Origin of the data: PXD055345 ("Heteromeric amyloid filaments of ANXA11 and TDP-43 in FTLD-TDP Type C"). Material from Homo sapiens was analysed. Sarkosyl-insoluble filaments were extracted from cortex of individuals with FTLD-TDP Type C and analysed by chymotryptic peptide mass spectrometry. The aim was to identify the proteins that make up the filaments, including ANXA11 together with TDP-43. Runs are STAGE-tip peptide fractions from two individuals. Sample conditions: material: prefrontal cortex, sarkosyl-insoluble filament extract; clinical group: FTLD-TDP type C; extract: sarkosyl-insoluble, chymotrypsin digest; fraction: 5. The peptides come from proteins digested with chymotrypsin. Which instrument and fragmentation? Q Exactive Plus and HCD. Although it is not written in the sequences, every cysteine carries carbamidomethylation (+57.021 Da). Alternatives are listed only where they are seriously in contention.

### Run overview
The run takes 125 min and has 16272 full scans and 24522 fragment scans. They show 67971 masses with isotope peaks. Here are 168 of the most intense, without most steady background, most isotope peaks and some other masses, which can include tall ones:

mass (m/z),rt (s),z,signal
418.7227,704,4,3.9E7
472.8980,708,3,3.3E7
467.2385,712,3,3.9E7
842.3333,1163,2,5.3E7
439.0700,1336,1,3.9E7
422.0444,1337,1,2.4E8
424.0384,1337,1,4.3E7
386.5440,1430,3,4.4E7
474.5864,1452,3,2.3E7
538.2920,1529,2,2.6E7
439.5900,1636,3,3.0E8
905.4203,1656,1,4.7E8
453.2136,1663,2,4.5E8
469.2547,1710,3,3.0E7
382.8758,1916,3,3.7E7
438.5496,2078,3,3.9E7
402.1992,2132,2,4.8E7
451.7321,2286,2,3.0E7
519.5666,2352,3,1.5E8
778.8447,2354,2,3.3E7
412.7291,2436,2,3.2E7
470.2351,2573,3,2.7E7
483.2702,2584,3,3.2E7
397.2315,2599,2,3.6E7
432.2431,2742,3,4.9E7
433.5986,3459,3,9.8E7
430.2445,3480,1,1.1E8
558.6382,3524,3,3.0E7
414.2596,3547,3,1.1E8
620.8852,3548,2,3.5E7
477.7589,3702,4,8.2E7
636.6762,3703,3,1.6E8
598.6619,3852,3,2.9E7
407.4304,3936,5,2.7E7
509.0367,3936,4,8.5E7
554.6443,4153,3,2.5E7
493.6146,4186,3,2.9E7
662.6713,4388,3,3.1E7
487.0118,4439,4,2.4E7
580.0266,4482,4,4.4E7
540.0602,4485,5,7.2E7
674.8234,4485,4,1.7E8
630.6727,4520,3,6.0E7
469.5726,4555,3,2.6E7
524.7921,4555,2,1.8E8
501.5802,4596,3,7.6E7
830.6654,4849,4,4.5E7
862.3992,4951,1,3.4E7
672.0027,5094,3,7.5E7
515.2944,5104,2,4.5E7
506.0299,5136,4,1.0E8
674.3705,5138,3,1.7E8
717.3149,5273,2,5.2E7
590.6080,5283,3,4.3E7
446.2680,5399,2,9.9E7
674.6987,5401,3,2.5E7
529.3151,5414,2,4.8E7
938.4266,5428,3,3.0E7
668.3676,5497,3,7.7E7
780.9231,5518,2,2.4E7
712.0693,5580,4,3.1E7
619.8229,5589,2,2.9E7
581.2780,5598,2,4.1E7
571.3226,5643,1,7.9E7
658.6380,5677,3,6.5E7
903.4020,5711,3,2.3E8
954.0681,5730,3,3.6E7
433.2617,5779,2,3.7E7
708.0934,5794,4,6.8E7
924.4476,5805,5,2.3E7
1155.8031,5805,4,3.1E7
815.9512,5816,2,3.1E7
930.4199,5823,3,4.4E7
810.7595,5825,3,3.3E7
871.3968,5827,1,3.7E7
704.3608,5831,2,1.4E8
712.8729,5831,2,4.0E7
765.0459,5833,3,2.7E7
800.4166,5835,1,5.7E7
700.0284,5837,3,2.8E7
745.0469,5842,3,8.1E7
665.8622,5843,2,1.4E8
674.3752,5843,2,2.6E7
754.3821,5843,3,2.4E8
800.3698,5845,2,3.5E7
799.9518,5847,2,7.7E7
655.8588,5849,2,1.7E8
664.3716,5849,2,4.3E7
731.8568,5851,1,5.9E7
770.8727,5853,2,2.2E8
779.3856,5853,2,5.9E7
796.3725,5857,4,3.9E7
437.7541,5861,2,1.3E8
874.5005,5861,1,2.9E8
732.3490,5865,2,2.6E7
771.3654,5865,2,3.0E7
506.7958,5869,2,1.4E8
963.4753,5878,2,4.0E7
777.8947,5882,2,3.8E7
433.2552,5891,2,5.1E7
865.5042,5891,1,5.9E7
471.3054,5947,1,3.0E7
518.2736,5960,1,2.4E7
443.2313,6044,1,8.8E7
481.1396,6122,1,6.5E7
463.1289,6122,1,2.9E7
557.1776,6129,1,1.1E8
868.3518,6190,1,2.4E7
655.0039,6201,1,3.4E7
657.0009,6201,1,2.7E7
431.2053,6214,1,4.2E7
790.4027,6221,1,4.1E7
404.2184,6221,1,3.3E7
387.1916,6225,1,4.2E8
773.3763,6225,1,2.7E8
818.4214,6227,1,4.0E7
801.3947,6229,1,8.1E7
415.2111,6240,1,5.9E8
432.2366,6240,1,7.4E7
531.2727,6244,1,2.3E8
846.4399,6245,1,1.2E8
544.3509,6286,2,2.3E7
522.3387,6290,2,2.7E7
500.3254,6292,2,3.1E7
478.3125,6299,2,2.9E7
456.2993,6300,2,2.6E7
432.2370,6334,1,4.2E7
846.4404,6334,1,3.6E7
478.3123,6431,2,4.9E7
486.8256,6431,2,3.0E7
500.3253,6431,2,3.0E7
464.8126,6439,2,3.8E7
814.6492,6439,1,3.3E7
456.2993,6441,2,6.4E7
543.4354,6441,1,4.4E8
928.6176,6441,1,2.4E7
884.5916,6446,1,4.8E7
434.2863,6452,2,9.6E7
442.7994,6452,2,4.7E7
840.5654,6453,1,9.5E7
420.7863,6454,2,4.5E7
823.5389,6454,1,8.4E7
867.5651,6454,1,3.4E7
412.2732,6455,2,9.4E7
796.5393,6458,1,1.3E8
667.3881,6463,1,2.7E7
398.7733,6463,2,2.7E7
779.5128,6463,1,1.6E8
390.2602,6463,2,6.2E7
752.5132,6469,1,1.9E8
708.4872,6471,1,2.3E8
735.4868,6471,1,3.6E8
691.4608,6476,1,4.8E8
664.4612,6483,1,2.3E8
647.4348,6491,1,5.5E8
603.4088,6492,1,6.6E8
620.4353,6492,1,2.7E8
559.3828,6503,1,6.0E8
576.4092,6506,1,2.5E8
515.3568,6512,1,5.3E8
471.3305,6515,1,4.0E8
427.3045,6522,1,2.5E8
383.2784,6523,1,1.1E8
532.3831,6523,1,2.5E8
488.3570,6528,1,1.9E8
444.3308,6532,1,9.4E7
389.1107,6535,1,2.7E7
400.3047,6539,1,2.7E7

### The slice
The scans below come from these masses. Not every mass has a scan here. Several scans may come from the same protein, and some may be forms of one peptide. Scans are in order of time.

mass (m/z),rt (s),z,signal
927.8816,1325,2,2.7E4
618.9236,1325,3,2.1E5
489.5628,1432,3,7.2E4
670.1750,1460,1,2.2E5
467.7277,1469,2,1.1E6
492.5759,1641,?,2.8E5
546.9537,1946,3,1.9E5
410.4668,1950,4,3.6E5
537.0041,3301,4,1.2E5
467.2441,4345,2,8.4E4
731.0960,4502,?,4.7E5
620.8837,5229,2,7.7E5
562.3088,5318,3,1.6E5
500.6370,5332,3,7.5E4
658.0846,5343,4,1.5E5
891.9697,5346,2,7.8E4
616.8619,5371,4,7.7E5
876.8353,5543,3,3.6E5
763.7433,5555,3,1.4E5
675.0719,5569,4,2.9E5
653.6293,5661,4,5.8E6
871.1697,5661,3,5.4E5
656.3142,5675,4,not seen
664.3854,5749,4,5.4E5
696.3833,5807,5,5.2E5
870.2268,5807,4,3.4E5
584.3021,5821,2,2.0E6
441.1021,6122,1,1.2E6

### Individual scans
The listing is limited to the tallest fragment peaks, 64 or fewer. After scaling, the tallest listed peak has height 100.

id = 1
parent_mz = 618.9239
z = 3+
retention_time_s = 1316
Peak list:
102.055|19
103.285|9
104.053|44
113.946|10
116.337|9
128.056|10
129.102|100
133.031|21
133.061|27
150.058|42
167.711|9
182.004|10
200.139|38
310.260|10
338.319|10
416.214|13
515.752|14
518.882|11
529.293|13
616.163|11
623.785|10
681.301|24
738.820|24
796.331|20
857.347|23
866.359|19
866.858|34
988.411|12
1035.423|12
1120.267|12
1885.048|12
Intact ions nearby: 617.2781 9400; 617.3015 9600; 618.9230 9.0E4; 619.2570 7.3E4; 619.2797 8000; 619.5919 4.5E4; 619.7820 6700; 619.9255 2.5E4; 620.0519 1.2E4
Possible identities: {"AKESLKEEDESDDDNM": "99%"}
Ions assigned: 102.055 (imm E), 104.053 (imm M), 150.058 (y1), 200.139 (b2), 416.214 (b4), 515.752 (b9^2), 529.293 (b5), 623.785 (b11^2), 681.301 (b12^2), 738.820 (b13^2), 796.331 (b14^2)

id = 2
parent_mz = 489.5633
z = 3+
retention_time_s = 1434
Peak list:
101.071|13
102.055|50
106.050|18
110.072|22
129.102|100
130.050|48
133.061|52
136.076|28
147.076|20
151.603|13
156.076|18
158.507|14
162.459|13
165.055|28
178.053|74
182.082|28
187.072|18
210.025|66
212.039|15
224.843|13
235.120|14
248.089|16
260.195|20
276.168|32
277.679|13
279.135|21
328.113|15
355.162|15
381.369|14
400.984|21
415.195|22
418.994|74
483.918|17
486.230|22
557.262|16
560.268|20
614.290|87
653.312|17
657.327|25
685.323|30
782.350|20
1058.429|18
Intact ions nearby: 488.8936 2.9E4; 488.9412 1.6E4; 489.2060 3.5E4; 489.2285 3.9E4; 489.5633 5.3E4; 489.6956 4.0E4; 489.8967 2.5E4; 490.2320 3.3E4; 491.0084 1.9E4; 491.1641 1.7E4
Possible identities: {"REEAAGAEDEKVY": "99%"}
Ions assigned: 102.055 (imm E), 136.076 (imm Y), 182.082 (y1), 279.135 (b5^2), 415.195 (b3), 486.230 (b4), 557.262 (b5), 614.290 (b6), 653.312 (y5), 657.327 (a7), 685.323 (b7), 782.350 (y6), 1058.429 (b10)

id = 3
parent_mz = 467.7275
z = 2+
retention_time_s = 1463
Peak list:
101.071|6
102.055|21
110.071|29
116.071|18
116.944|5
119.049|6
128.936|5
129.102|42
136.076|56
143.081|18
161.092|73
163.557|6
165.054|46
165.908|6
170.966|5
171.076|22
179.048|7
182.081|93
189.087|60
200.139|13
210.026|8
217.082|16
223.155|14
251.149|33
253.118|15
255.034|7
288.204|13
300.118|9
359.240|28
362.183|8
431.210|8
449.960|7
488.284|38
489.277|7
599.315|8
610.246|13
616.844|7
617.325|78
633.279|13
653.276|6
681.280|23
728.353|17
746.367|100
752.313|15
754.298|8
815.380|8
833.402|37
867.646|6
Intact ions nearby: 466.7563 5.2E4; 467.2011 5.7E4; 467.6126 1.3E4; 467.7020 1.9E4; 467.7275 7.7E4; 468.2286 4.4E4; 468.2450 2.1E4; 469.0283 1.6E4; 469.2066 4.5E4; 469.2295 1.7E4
Possible identities: {"TSEEEARL": "99%"}
Ions assigned: 102.055 (imm E), 161.092 (a2), 171.076 (b2-18), 189.087 (b2), 217.082 (internal-SE), 288.204 (y2), 300.118 (b3-18), 359.240 (y3), 488.284 (y4), 599.315 (y5-18), 617.325 (y5), 728.353 (y6-18), 746.367 (y6), 833.402 (y7)

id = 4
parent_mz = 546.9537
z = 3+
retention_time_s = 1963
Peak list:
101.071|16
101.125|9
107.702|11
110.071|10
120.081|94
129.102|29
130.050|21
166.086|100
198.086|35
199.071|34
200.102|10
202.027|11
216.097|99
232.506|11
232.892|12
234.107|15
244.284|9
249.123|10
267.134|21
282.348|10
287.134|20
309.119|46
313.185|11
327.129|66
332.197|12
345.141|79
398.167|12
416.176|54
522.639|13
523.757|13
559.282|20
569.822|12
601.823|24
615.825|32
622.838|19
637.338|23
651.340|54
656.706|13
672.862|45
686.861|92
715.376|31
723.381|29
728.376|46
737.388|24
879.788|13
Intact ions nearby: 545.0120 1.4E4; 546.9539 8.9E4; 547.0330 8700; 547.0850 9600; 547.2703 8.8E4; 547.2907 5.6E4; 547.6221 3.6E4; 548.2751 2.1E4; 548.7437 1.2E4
Possible identities: {"LSHGRSRDHAIAATF": "99%"}
Ions assigned: 110.071 (imm H), 120.081 (imm F), 166.086 (y1), 249.123 (y2-18), 267.134 (y2), 523.757 (b9^2), 559.282 (b10^2), 615.825 (b11^2), 651.340 (b12^2), 686.861 (b13^2), 728.376 (b14-18^2), 737.388 (b14^2)

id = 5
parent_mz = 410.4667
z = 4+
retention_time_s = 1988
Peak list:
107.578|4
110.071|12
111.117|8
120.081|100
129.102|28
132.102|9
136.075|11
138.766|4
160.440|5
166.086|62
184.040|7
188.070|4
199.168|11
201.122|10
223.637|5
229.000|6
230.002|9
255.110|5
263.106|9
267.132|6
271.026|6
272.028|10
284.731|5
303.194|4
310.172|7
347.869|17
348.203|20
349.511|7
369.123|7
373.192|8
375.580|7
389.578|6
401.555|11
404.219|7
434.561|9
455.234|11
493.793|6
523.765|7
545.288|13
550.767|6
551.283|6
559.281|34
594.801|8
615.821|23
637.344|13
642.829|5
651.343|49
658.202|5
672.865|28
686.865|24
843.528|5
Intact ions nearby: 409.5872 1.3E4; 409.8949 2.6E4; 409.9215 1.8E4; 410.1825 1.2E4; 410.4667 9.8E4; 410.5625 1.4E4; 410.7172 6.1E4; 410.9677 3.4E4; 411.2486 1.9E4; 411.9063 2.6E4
The same neutral mass as scan 4, at another charge and at about the same time. The peaks in common include scan 4's b9^2, b10^2, b11^2, b12^2, b13^2, y1 and y2.
Possible identities: {"LSHGRSRDHAIAATF": "99%"}
Ions assigned: 110.071 (imm H), 120.081 (imm F), 166.086 (y1), 201.122 (b2), 267.132 (y2), 349.511 (b9^3), 373.192 (b10^3), 434.561 (b12^3), 455.234 (b8^2), 523.765 (b9^2), 550.767 (b10-17^2), 559.281 (b10^2), 615.821 (b11^2), 642.829 (b12-17^2), 651.343 (b12^2), 686.865 (b13^2)

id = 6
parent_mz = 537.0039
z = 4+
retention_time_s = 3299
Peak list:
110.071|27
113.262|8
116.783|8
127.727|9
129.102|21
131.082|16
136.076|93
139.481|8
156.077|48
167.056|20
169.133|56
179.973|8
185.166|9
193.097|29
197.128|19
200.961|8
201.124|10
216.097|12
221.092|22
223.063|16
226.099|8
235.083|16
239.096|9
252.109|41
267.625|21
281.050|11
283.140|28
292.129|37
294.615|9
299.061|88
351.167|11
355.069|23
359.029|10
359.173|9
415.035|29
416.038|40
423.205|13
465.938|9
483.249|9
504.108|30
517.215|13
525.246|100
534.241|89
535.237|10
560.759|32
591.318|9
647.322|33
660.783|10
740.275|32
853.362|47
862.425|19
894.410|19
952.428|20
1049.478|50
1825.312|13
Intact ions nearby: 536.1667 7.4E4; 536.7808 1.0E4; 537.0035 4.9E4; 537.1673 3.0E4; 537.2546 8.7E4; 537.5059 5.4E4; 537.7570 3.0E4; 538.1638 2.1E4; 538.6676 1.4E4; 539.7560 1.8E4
Possible identities: {"NHPGQISAGYAPVLDCHTAH": "99%"}
Ions assigned: 110.071 (imm H), 136.076 (imm Y), 156.077 (y1), 169.133 (internal-PV-28), 193.097 (internal-GY-28), 197.128 (internal-PV), 201.124 (internal-IS), 216.097 (internal-SAG), 221.092 (internal-GY), 235.083 (b2-17), 252.109 (b2), 267.625 (b5^2), 283.140 (internal-PGQ), 292.129 (internal-AGY), 359.173 (b7-17^2), 423.205 (b9-17^2), 517.215 (b5-17), 525.246 (y9^2), 534.241 (b5), 560.759 (y10^2), 647.322 (b6), 740.275 (y6), 853.362 (y7), 862.425 (b9), 952.428 (y8), 1049.478 (y9)

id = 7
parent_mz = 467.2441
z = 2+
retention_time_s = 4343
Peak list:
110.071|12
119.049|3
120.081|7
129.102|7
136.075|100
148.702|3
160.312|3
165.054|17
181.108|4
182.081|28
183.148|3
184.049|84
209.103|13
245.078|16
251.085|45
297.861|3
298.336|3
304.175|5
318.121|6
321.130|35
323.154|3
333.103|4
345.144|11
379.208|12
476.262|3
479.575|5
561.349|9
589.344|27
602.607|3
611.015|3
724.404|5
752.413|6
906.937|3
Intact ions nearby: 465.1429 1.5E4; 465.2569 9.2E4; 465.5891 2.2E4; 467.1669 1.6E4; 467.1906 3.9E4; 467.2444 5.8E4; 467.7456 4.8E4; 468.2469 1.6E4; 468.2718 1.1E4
Possible identities: {"HALGPIYY": "99%"}
Ions assigned: 110.071 (imm H), 136.075 (imm Y), 181.108 (a2), 182.081 (y1), 209.103 (b2), 304.175 (b3-18), 345.144 (y2), 379.208 (b4), 476.262 (b5), 561.349 (a6), 589.344 (b6), 752.413 (b7)

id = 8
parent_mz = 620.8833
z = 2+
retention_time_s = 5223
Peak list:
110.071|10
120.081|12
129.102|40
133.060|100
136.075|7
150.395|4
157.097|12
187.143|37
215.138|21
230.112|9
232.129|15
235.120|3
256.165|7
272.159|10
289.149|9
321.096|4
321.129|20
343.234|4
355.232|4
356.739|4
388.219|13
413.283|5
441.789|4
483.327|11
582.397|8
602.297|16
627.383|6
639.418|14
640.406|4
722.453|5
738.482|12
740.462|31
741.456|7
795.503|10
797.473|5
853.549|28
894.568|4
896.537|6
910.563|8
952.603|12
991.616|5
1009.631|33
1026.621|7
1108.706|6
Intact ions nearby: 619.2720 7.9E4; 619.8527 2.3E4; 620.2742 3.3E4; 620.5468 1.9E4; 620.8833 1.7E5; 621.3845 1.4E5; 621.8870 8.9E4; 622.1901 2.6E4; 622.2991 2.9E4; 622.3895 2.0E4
Possible identities: {"TLGVKQLIVGVN": "99%"}
Ions assigned: 129.102 (internal-GV-28), 133.060 (y1), 157.097 (internal-GV), 187.143 (a2), 215.138 (b2), 232.129 (y2), 256.165 (internal-VGV), 272.159 (b3), 289.149 (y3), 355.232 (internal-QLI), 388.219 (y4), 483.327 (internal-KQLI), 627.383 (b6), 722.453 (b7-18), 740.462 (b7), 853.549 (b8), 952.603 (b9), 991.616 (b10-18), 1009.631 (b10), 1026.621 (y10), 1108.706 (b11)

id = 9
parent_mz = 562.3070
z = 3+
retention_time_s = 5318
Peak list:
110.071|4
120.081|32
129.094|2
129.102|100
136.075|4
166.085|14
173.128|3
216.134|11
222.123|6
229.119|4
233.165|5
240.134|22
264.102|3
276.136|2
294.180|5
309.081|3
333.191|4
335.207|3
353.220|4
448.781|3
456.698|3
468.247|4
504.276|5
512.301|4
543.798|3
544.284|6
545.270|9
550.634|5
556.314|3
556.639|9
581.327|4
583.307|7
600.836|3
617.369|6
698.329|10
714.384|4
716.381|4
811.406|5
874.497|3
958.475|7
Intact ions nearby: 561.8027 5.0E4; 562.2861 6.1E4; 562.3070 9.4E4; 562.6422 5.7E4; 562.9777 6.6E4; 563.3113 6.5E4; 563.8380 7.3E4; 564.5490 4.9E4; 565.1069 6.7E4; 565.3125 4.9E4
Possible identities: {"EKIDLKFIDTTSKF": "99%"}
Ions assigned: 120.081 (imm F), 166.085 (y1), 216.134 (internal-SK), 229.119 (internal-ID), 240.134 (b2-18), 294.180 (y2), 353.220 (b3-18), 468.247 (b4-18), 504.276 (internal-DLKF), 543.798 (y9^2), 556.314 (parent-18^3), 556.639 (parent-17^3), 581.327 (b5-18), 583.307 (y5), 698.329 (y6), 714.384 (y12^2), 811.406 (y7), 874.497 (b7), 958.475 (y8)

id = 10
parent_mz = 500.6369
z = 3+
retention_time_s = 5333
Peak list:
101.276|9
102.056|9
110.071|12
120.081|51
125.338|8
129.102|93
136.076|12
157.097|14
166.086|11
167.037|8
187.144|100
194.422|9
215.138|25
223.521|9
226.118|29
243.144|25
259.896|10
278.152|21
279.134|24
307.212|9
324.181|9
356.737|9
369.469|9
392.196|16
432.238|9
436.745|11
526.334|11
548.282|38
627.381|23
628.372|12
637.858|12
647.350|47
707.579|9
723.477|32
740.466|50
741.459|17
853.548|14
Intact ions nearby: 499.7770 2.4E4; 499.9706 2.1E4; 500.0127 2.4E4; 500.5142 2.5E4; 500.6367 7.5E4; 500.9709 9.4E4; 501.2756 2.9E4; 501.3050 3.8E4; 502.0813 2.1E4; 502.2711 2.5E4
Compared with scan 8, this peptide measures about 259.14 Da heavier. Shared peaks include scan 8's b2, b6, b7 and b8. Moved by the same mass: scan 8's y1 to 392.196 (y3 here), y3 to 548.282 (y5 here), y4 to 647.350 (y6 here).
Possible identities: {"TLGVKQLIVGVNKM": "99%"}
Ions assigned: 129.102 (internal-GV-28), 157.097 (internal-GV), 187.144 (a2), 215.138 (b2), 243.144 (internal-NK), 278.152 (y2), 324.181 (y6^2), 392.196 (y3), 548.282 (y5), 627.381 (b6), 647.350 (y6), 740.466 (b7), 853.548 (b8)

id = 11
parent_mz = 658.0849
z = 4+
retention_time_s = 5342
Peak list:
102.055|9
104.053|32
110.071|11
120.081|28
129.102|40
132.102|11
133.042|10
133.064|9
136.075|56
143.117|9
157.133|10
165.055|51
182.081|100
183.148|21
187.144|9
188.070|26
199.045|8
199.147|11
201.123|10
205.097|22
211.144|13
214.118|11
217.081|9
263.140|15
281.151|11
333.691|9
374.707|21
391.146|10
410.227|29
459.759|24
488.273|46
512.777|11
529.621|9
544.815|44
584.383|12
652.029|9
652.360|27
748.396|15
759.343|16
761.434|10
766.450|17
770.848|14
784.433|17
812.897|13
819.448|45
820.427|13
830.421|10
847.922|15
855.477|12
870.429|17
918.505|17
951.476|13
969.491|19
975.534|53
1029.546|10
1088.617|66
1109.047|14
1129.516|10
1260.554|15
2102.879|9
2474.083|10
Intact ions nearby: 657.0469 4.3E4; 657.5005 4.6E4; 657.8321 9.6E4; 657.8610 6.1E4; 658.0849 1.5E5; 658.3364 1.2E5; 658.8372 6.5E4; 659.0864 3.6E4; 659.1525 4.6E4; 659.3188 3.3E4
Possible identities: {"KHVSPAGAAVGIPLSEDEAKVCMVY picked at isotope +1": "90%"}
Ions assigned: 102.055 (imm E), 104.053 (imm M), 110.071 (imm H), 133.042 (imm C(cam)), 136.075 (imm Y), 182.081 (y1), 183.148 (internal-IP-28), 201.123 (internal-LS), 211.144 (internal-IP), 217.081 (internal-SE), 263.140 (y2-18), 281.151 (y2), 374.707 (b8^2), 391.146 (internal-VCM), 410.227 (b9^2), 459.759 (b10^2), 488.273 (b11^2), 544.815 (b12^2), 748.396 (b8), 770.848 (y13^2), 819.448 (b9), 870.429 (y7), 918.505 (b10), 975.534 (b11), 1088.617 (b12)

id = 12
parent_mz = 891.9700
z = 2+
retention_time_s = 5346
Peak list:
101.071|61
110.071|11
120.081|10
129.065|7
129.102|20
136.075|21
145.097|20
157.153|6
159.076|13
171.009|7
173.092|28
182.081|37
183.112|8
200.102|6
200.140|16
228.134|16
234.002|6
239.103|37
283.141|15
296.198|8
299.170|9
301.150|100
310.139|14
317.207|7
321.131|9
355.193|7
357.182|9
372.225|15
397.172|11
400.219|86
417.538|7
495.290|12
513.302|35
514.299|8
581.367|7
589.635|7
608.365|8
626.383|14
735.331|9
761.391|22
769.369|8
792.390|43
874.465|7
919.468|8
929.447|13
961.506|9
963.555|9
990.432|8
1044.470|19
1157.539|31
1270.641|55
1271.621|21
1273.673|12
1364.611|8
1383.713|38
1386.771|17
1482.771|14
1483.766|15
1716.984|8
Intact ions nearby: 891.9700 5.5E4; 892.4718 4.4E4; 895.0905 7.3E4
Possible identities: {"TAQVIILN[Deamidated]HPGQISAGY": "99%"}
Ions assigned: 101.071 (imm Q), 110.071 (imm H), 129.065 (internal-AG), 136.075 (imm Y), 145.097 (a2), 159.076 (internal-SA), 173.092 (b2), 182.081 (y1), 200.102 (internal-AQ), 200.140 (internal-QV-28), 228.134 (internal-QV), 239.103 (y2), 283.141 (b3-18), 299.170 (internal-AQV), 301.150 (b3), 310.139 (y3), 372.225 (a4), 397.172 (y4), 400.219 (b4), 495.290 (b5-18), 513.302 (b5), 626.383 (b6), 792.390 (y8), 929.447 (y9), 1044.470 (y10), 1270.641 (y12), 1273.673 (b12), 1383.713 (y13), 1386.771 (b13), 1482.771 (y14), 1483.766 (y14 isotope)

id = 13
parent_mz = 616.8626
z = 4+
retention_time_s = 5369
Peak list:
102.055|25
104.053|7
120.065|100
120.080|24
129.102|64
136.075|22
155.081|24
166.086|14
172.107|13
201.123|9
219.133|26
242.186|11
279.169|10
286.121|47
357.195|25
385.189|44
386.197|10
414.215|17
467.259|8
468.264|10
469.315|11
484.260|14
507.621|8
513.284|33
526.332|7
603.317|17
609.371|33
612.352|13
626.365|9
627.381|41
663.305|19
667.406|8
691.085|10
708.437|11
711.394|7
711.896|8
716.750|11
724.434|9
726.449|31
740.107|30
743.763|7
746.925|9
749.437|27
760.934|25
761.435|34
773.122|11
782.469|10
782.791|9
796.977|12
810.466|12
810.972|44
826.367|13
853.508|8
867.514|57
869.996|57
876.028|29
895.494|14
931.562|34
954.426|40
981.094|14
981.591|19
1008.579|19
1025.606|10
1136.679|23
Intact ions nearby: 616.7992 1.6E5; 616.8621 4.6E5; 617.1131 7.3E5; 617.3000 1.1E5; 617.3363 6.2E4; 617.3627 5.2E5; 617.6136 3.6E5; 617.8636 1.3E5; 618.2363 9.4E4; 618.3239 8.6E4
Possible identities: {"KIGGIGTVPVGRVETGVLKPGMVVT": "90%"}
Ions assigned: 102.055 (y1-18), 104.053 (imm M), 120.065 (y1), 155.081 (internal-PG), 201.123 (y2-18), 219.133 (y2), 242.186 (b2), 286.121 (internal-PGM), 385.189 (internal-PGMV), 414.215 (internal-KPGM), 469.315 (b5), 484.260 (internal-PGMVV), 526.332 (b6), 603.317 (y6), 609.371 (b7-18), 627.381 (b7), 708.437 (b8-18), 726.449 (b8), 749.437 (b23^3), 761.435 (b16^2), 810.972 (b17^2), 867.514 (b18^2), 869.996 (y17^2), 931.562 (b19^2)

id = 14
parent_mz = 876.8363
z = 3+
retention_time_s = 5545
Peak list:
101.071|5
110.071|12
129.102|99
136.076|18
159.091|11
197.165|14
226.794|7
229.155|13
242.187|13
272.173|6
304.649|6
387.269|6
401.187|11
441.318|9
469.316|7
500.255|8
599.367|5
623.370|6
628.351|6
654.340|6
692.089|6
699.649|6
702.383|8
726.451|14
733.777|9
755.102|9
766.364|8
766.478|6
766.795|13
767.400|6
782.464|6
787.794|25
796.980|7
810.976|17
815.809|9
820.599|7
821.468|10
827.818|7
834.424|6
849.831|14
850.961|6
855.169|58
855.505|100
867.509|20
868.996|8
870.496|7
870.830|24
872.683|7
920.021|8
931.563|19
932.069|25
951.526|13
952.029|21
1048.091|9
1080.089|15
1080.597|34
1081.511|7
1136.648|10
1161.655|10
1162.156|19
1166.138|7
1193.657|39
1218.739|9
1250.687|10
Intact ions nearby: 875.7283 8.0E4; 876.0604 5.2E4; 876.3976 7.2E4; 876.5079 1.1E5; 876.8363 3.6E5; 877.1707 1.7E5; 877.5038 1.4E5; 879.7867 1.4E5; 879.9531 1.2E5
Possible identities: {"KIGGIGTVPVGRVETGVLKPGM[Oxidation]VVTF picked at isotope +1": "90%"}
Ions assigned: 242.187 (b2), 401.187 (internal-PGM[Oxidation]V), 441.318 (a5), 469.316 (b5), 500.255 (internal-PGM[Oxidation]VV), 702.383 (y7-64), 726.451 (b8), 810.976 (b17^2), 855.169 (parent-64^3), 855.505 (parent-64^3 isotope), 867.509 (b18^2), 870.496 (parent-18^3), 870.830 (parent-17^3), 931.563 (b19^2), 932.069 (b19^2 isotope), 951.526 (y18^2), 952.029 (y18^2 isotope), 1080.089 (y21^2), 1080.597 (y21^2 isotope), 1136.648 (y22^2), 1161.655 (y24-64^2), 1162.156 (y24-64^2 isotope), 1193.657 (y24^2)

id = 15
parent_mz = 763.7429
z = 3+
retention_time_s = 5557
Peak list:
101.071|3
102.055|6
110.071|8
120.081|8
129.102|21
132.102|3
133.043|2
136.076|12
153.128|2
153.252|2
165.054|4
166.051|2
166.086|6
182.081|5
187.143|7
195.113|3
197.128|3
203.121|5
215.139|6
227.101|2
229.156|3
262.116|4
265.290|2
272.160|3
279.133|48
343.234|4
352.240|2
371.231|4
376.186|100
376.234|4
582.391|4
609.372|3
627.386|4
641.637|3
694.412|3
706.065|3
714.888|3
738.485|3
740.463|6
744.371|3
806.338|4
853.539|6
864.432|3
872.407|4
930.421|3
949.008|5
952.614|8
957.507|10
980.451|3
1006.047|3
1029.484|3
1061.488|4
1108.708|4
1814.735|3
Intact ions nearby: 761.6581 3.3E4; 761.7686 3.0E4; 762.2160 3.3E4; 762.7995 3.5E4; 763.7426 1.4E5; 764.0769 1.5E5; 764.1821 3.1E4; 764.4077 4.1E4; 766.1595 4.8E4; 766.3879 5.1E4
Relative to scan 10, this peptide measures about 789.32 Da heavier. Shared peaks include scan 10's b2, b6, b7 and b8.
Possible identities: {"TLGVKQLIVGVNKMDSTEPPY": "99%"}
Ions assigned: 101.071 (imm Q), 102.055 (imm E), 136.076 (imm Y), 182.081 (y1), 187.143 (a2), 195.113 (internal-PP), 197.128 (b2-18), 215.139 (b2), 227.101 (internal-EP), 272.160 (b3), 279.133 (y2), 343.234 (a4), 371.231 (b4), 376.186 (y3), 609.372 (b6-18), 627.386 (b6), 740.463 (b7), 853.539 (b8), 949.008 (b18-17^2), 952.614 (b9), 1006.047 (b19^2), 1108.708 (b11)

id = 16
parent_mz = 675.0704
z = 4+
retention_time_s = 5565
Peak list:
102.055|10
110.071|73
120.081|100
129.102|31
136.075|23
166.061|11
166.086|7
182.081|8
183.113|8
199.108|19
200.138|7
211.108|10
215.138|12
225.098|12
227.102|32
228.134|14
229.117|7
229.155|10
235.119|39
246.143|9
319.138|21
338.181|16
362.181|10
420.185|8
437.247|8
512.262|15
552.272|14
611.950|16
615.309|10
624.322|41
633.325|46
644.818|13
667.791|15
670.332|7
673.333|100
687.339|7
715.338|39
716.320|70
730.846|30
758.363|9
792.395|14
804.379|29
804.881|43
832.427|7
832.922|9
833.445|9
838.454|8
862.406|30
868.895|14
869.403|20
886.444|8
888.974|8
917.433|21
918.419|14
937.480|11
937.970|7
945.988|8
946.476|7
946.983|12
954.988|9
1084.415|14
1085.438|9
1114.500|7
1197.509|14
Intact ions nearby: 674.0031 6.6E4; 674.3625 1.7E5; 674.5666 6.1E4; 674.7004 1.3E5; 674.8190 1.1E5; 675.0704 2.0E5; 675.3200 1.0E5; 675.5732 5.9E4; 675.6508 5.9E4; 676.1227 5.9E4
Possible identities: {"SHLVDYFPEFDGPQRDAQAAREF picked at isotope +2": "99%"}
Ions assigned: 102.055 (imm E), 110.071 (imm H), 120.081 (imm F), 136.075 (imm Y), 166.086 (y1), 199.108 (internal-PE-28), 225.098 (b2), 227.102 (internal-PE), 338.181 (b3), 437.247 (b4), 552.272 (b5), 611.950 (y16^3), 644.818 (y11^2), 673.333 (y12^2), 687.339 (a6), 715.338 (b6), 730.846 (y13^2), 792.395 (y7), 804.379 (y14^2), 804.881 (y14^2 isotope), 862.406 (b7), 868.895 (y15^2), 869.403 (y15^2 isotope), 917.433 (y16^2), 1114.500 (b20-17^2)

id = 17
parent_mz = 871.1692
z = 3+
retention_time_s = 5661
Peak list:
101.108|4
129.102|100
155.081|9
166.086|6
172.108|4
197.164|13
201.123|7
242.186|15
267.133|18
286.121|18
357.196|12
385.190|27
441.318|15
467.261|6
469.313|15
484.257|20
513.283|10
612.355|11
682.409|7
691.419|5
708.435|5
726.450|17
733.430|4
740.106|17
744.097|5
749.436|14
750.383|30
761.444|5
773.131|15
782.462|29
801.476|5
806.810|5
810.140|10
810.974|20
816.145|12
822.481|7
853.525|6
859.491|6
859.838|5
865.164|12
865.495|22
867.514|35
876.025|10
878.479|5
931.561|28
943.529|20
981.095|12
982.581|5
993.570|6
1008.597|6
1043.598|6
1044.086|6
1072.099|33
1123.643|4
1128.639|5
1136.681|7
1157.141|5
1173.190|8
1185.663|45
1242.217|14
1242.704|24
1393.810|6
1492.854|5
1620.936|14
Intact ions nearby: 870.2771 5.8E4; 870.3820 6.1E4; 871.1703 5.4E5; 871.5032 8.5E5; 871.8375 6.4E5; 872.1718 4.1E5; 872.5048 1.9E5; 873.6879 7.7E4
Relative to scan 13, this peptide measures about 147.06 Da heavier. Recurring here: scan 13's b2, b5, b8, b16^2, b17^2, b18^2 and b19^2. Moved by the same mass, divided by the ion's charge: that scan's y1 to 267.133 (y2 here), y6 to 750.383 (y7 here), y17^2 to 943.529 (y18^2 here).
Possible identities: {"KIGGIGTVPVGRVETGVLKPGMVVTF": "99%"}
Ions assigned: 101.108 (a1), 155.081 (internal-PG), 166.086 (y1), 201.123 (internal-TV), 242.186 (b2), 267.133 (y2), 286.121 (internal-PGM), 385.190 (internal-PGMV), 441.318 (a5), 469.313 (b5), 484.257 (internal-PGMVV), 682.409 (b14^2), 708.435 (b8-18), 726.450 (b8), 750.383 (y7), 761.444 (b16^2), 810.974 (b17^2), 865.164 (parent-18^3), 865.495 (parent-17^3), 867.514 (b18^2), 878.479 (y8), 931.561 (b19^2), 943.529 (y18^2), 1008.597 (b21^2), 1043.598 (y20^2), 1072.099 (y21^2), 1123.643 (b23^2), 1128.639 (y22^2), 1157.141 (y23^2), 1173.190 (b24^2), 1185.663 (y24^2), 1242.217 (y25^2), 1620.936 (b17)

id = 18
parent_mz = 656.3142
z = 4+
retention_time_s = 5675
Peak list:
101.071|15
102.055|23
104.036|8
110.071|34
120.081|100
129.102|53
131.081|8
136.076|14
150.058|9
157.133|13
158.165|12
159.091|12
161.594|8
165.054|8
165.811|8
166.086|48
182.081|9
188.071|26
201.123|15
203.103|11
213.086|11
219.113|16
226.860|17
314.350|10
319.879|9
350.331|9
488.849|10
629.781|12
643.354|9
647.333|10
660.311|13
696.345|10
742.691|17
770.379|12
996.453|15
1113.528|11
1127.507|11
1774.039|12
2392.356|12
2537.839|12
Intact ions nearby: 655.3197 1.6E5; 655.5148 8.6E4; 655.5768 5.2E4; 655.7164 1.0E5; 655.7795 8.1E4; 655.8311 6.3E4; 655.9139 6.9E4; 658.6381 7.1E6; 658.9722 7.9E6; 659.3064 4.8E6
Possible identities: unidentified

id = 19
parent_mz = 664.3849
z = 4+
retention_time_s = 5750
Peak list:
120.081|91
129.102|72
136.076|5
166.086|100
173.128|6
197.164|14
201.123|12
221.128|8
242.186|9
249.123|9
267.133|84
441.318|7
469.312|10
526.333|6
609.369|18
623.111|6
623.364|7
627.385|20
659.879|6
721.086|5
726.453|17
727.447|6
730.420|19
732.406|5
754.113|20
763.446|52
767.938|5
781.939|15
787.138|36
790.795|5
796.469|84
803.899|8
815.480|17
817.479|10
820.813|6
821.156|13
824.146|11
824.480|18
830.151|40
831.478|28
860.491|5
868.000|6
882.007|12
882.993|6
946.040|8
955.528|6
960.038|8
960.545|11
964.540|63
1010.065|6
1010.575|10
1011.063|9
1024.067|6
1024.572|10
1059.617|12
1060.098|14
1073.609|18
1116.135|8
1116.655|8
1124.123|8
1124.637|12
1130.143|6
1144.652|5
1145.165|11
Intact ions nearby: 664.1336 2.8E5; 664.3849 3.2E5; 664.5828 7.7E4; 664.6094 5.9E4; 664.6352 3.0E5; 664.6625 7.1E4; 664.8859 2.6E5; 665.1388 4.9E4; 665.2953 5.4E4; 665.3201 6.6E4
Possible identities: {"KIGGIGTVPVGRVETGILRPGMVVTF picked at isotope +1": "90%"}
Ions assigned: 120.081 (imm F), 166.086 (y1), 173.128 (internal-TV-28), 201.123 (internal-TV), 242.186 (b2), 249.123 (y2-18), 267.133 (y2), 441.318 (a5), 469.312 (b5), 526.333 (b6), 609.369 (b7-18), 627.385 (b7), 659.879 (parent-17^4), 726.453 (b8), 730.420 (b22^3), 763.446 (b23^3), 796.469 (b24^3), 830.151 (b25^3), 955.528 (y18-18^2), 964.540 (y18^2)

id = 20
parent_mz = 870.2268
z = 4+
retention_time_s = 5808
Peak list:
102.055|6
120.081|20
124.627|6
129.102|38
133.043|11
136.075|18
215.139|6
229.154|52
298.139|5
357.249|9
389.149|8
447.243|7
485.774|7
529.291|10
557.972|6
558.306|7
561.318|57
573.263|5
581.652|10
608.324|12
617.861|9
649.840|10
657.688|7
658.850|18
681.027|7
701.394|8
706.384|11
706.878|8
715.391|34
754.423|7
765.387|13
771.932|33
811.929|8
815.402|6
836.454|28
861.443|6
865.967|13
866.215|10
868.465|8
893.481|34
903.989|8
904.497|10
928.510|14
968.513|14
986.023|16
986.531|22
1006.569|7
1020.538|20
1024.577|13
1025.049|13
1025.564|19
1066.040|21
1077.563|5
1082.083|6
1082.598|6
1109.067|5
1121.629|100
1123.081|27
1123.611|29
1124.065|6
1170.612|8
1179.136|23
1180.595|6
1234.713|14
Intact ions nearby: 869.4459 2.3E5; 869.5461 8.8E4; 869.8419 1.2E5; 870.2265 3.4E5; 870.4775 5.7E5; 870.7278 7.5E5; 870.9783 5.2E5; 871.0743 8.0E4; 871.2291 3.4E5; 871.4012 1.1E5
Possible identities: {"KVTRKDGNASGTTLLEALDCILPPTRPTDKPL": "99%"}
Ions assigned: 102.055 (imm E), 133.043 (imm C(cam)), 215.139 (internal-TL), 229.154 (y2), 357.249 (y3), 389.149 (internal-LDC), 485.774 (b9^2), 529.291 (b10^2), 557.972 (b16^3), 558.306 (b16^3 isotope), 561.318 (y10^2), 581.652 (b17^3), 608.324 (b12^2), 617.861 (y11^2), 649.840 (b13-18^2), 657.688 (b19^3), 658.850 (b13^2), 706.384 (b14-18^2), 706.878 (b14-17^2), 715.391 (b14^2), 754.423 (y13^2), 771.932 (b15^2), 811.929 (y14^2), 836.454 (b16^2), 865.967 (parent-17^4), 866.215 (parent-17^4 isotope), 868.465 (y15^2), 903.989 (y16^2), 904.497 (y16^2 isotope), 928.510 (b18^2), 968.513 (y17^2), 986.023 (b19^2), 986.531 (b19^2 isotope), 1006.569 (y9-18), 1024.577 (y9), 1025.049 (y18^2), 1066.040 (b20^2), 1121.629 (y10), 1123.611 (y20-17^2), 1170.612 (b22-17^2), 1179.136 (b22^2), 1234.713 (y11)

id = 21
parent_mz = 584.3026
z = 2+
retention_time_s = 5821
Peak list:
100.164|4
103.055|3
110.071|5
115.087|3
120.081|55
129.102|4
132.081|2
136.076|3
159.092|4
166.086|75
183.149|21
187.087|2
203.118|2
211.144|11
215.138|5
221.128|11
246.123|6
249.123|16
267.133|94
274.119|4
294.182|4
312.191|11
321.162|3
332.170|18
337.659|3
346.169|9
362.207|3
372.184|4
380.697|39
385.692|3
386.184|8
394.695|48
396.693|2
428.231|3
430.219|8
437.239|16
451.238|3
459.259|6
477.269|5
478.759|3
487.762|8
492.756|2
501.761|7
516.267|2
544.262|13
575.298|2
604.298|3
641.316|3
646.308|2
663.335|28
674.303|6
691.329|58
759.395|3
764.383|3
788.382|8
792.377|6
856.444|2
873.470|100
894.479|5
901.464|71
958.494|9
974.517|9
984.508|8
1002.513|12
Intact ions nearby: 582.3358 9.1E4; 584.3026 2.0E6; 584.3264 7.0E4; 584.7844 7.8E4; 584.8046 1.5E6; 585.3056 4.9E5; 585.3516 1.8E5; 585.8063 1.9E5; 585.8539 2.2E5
Possible identities: {"SWRNFPITF": "99%"}
Ions assigned: 120.081 (imm F), 159.092 (imm W), 166.086 (y1), 183.149 (internal-PI-28), 211.144 (internal-PI), 215.138 (internal-IT), 246.123 (a2), 249.123 (y2-18), 267.133 (y2), 274.119 (b2), 294.182 (internal-PIT-18), 312.191 (internal-PIT), 337.659 (b5-17^2), 346.169 (b5^2), 362.207 (y3-18), 385.692 (b6-18^2), 386.184 (b6-17^2), 394.695 (b6^2), 430.219 (b3), 451.238 (b7^2), 459.259 (y4-18), 477.269 (y4), 492.756 (b8-18^2), 501.761 (b8^2), 516.267 (a4), 544.262 (b4), 575.298 (parent-18^2), 604.298 (internal-WRNF), 663.335 (a5), 674.303 (b5-17), 691.329 (b5), 788.382 (b6), 873.470 (a7), 894.479 (y7), 901.464 (b7), 974.517 (a8), 984.508 (b8-18), 1002.513 (b8)

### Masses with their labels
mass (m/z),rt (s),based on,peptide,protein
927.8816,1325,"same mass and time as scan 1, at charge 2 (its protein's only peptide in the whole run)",AKESLKEEDESDDDNM,PSMA3 (rests on one peptide)
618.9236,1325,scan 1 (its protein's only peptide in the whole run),AKESLKEEDESDDDNM,PSMA3 (rests on one peptide)
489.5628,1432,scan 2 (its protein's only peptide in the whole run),REEAAGAEDEKVY,CAMSAP2 (rests on one peptide)
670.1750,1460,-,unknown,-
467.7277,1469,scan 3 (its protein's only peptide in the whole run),TSEEEARL,LDHA (rests on one peptide)
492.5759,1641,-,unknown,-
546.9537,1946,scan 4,LSHGRSRDHAIAATF,MYADM
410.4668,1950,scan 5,LSHGRSRDHAIAATF,MYADM
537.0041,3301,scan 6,NHPGQISAGYAPVLDCHTAH,EEF1A1
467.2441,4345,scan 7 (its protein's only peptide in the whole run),HALGPIYY,RAB21 (rests on one peptide)
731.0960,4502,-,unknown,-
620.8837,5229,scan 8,TLGVKQLIVGVN,EEF1A1 (or a close relative)
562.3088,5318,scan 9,EKIDLKFIDTTSKF,RPL3
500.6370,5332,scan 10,TLGVKQLIVGVNKM,EEF1A1 (or a close relative)
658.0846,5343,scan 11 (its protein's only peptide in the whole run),KHVSPAGAAVGIPLSEDEAKVCMVY picked at isotope +1,ATIC (rests on one peptide)
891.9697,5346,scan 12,TAQVIILN[Deamidated]HPGQISAGY,EEF1A1 (or a close relative)
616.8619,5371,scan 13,KIGGIGTVPVGRVETGVLKPGMVVT,EEF1A1 (or a close relative)
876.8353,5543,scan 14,KIGGIGTVPVGRVETGVLKPGM[Oxidation]VVTF picked at isotope +1,EEF1A1 (or a close relative)
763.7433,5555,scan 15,TLGVKQLIVGVNKMDSTEPPY,EEF1A1 (or a close relative)
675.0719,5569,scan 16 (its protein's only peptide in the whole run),SHLVDYFPEFDGPQRDAQAAREF picked at isotope +2,GNA11 (rests on one peptide)
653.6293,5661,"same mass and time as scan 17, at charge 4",KIGGIGTVPVGRVETGVLKPGMVVTF,EEF1A1 (or a close relative)
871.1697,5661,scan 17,KIGGIGTVPVGRVETGVLKPGMVVTF,EEF1A1 (or a close relative)
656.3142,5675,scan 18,unknown,-
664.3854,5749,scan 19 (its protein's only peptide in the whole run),KIGGIGTVPVGRVETGILRPGMVVTF picked at isotope +1,EEF1A2 (rests on one peptide)
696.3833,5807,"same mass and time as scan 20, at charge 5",KVTRKDGNASGTTLLEALDCILPPTRPTDKPL,EEF1A1 (or a close relative)
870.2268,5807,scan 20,KVTRKDGNASGTTLLEALDCILPPTRPTDKPL,EEF1A1 (or a close relative)
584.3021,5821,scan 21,SWRNFPITF,MYADM
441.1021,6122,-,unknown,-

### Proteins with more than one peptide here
- Scans 4, 5 and 21: 2 peptides of Myeloid-associated differentiation marker (MYADM, Q96S97). These scans cover residues 97-105 and 128-142 of its 322 residues.
- Scans 6, 8, 10, 12, 13, 14, 15, 17 and 20: 8 peptides of Elongation factor 1-alpha 1 (EEF1A1, P68104). These scans cover residues 142-162, 215-246, 255-280 and 341-367 of its 462 residues. 7 of the peptides could also come from a close relative.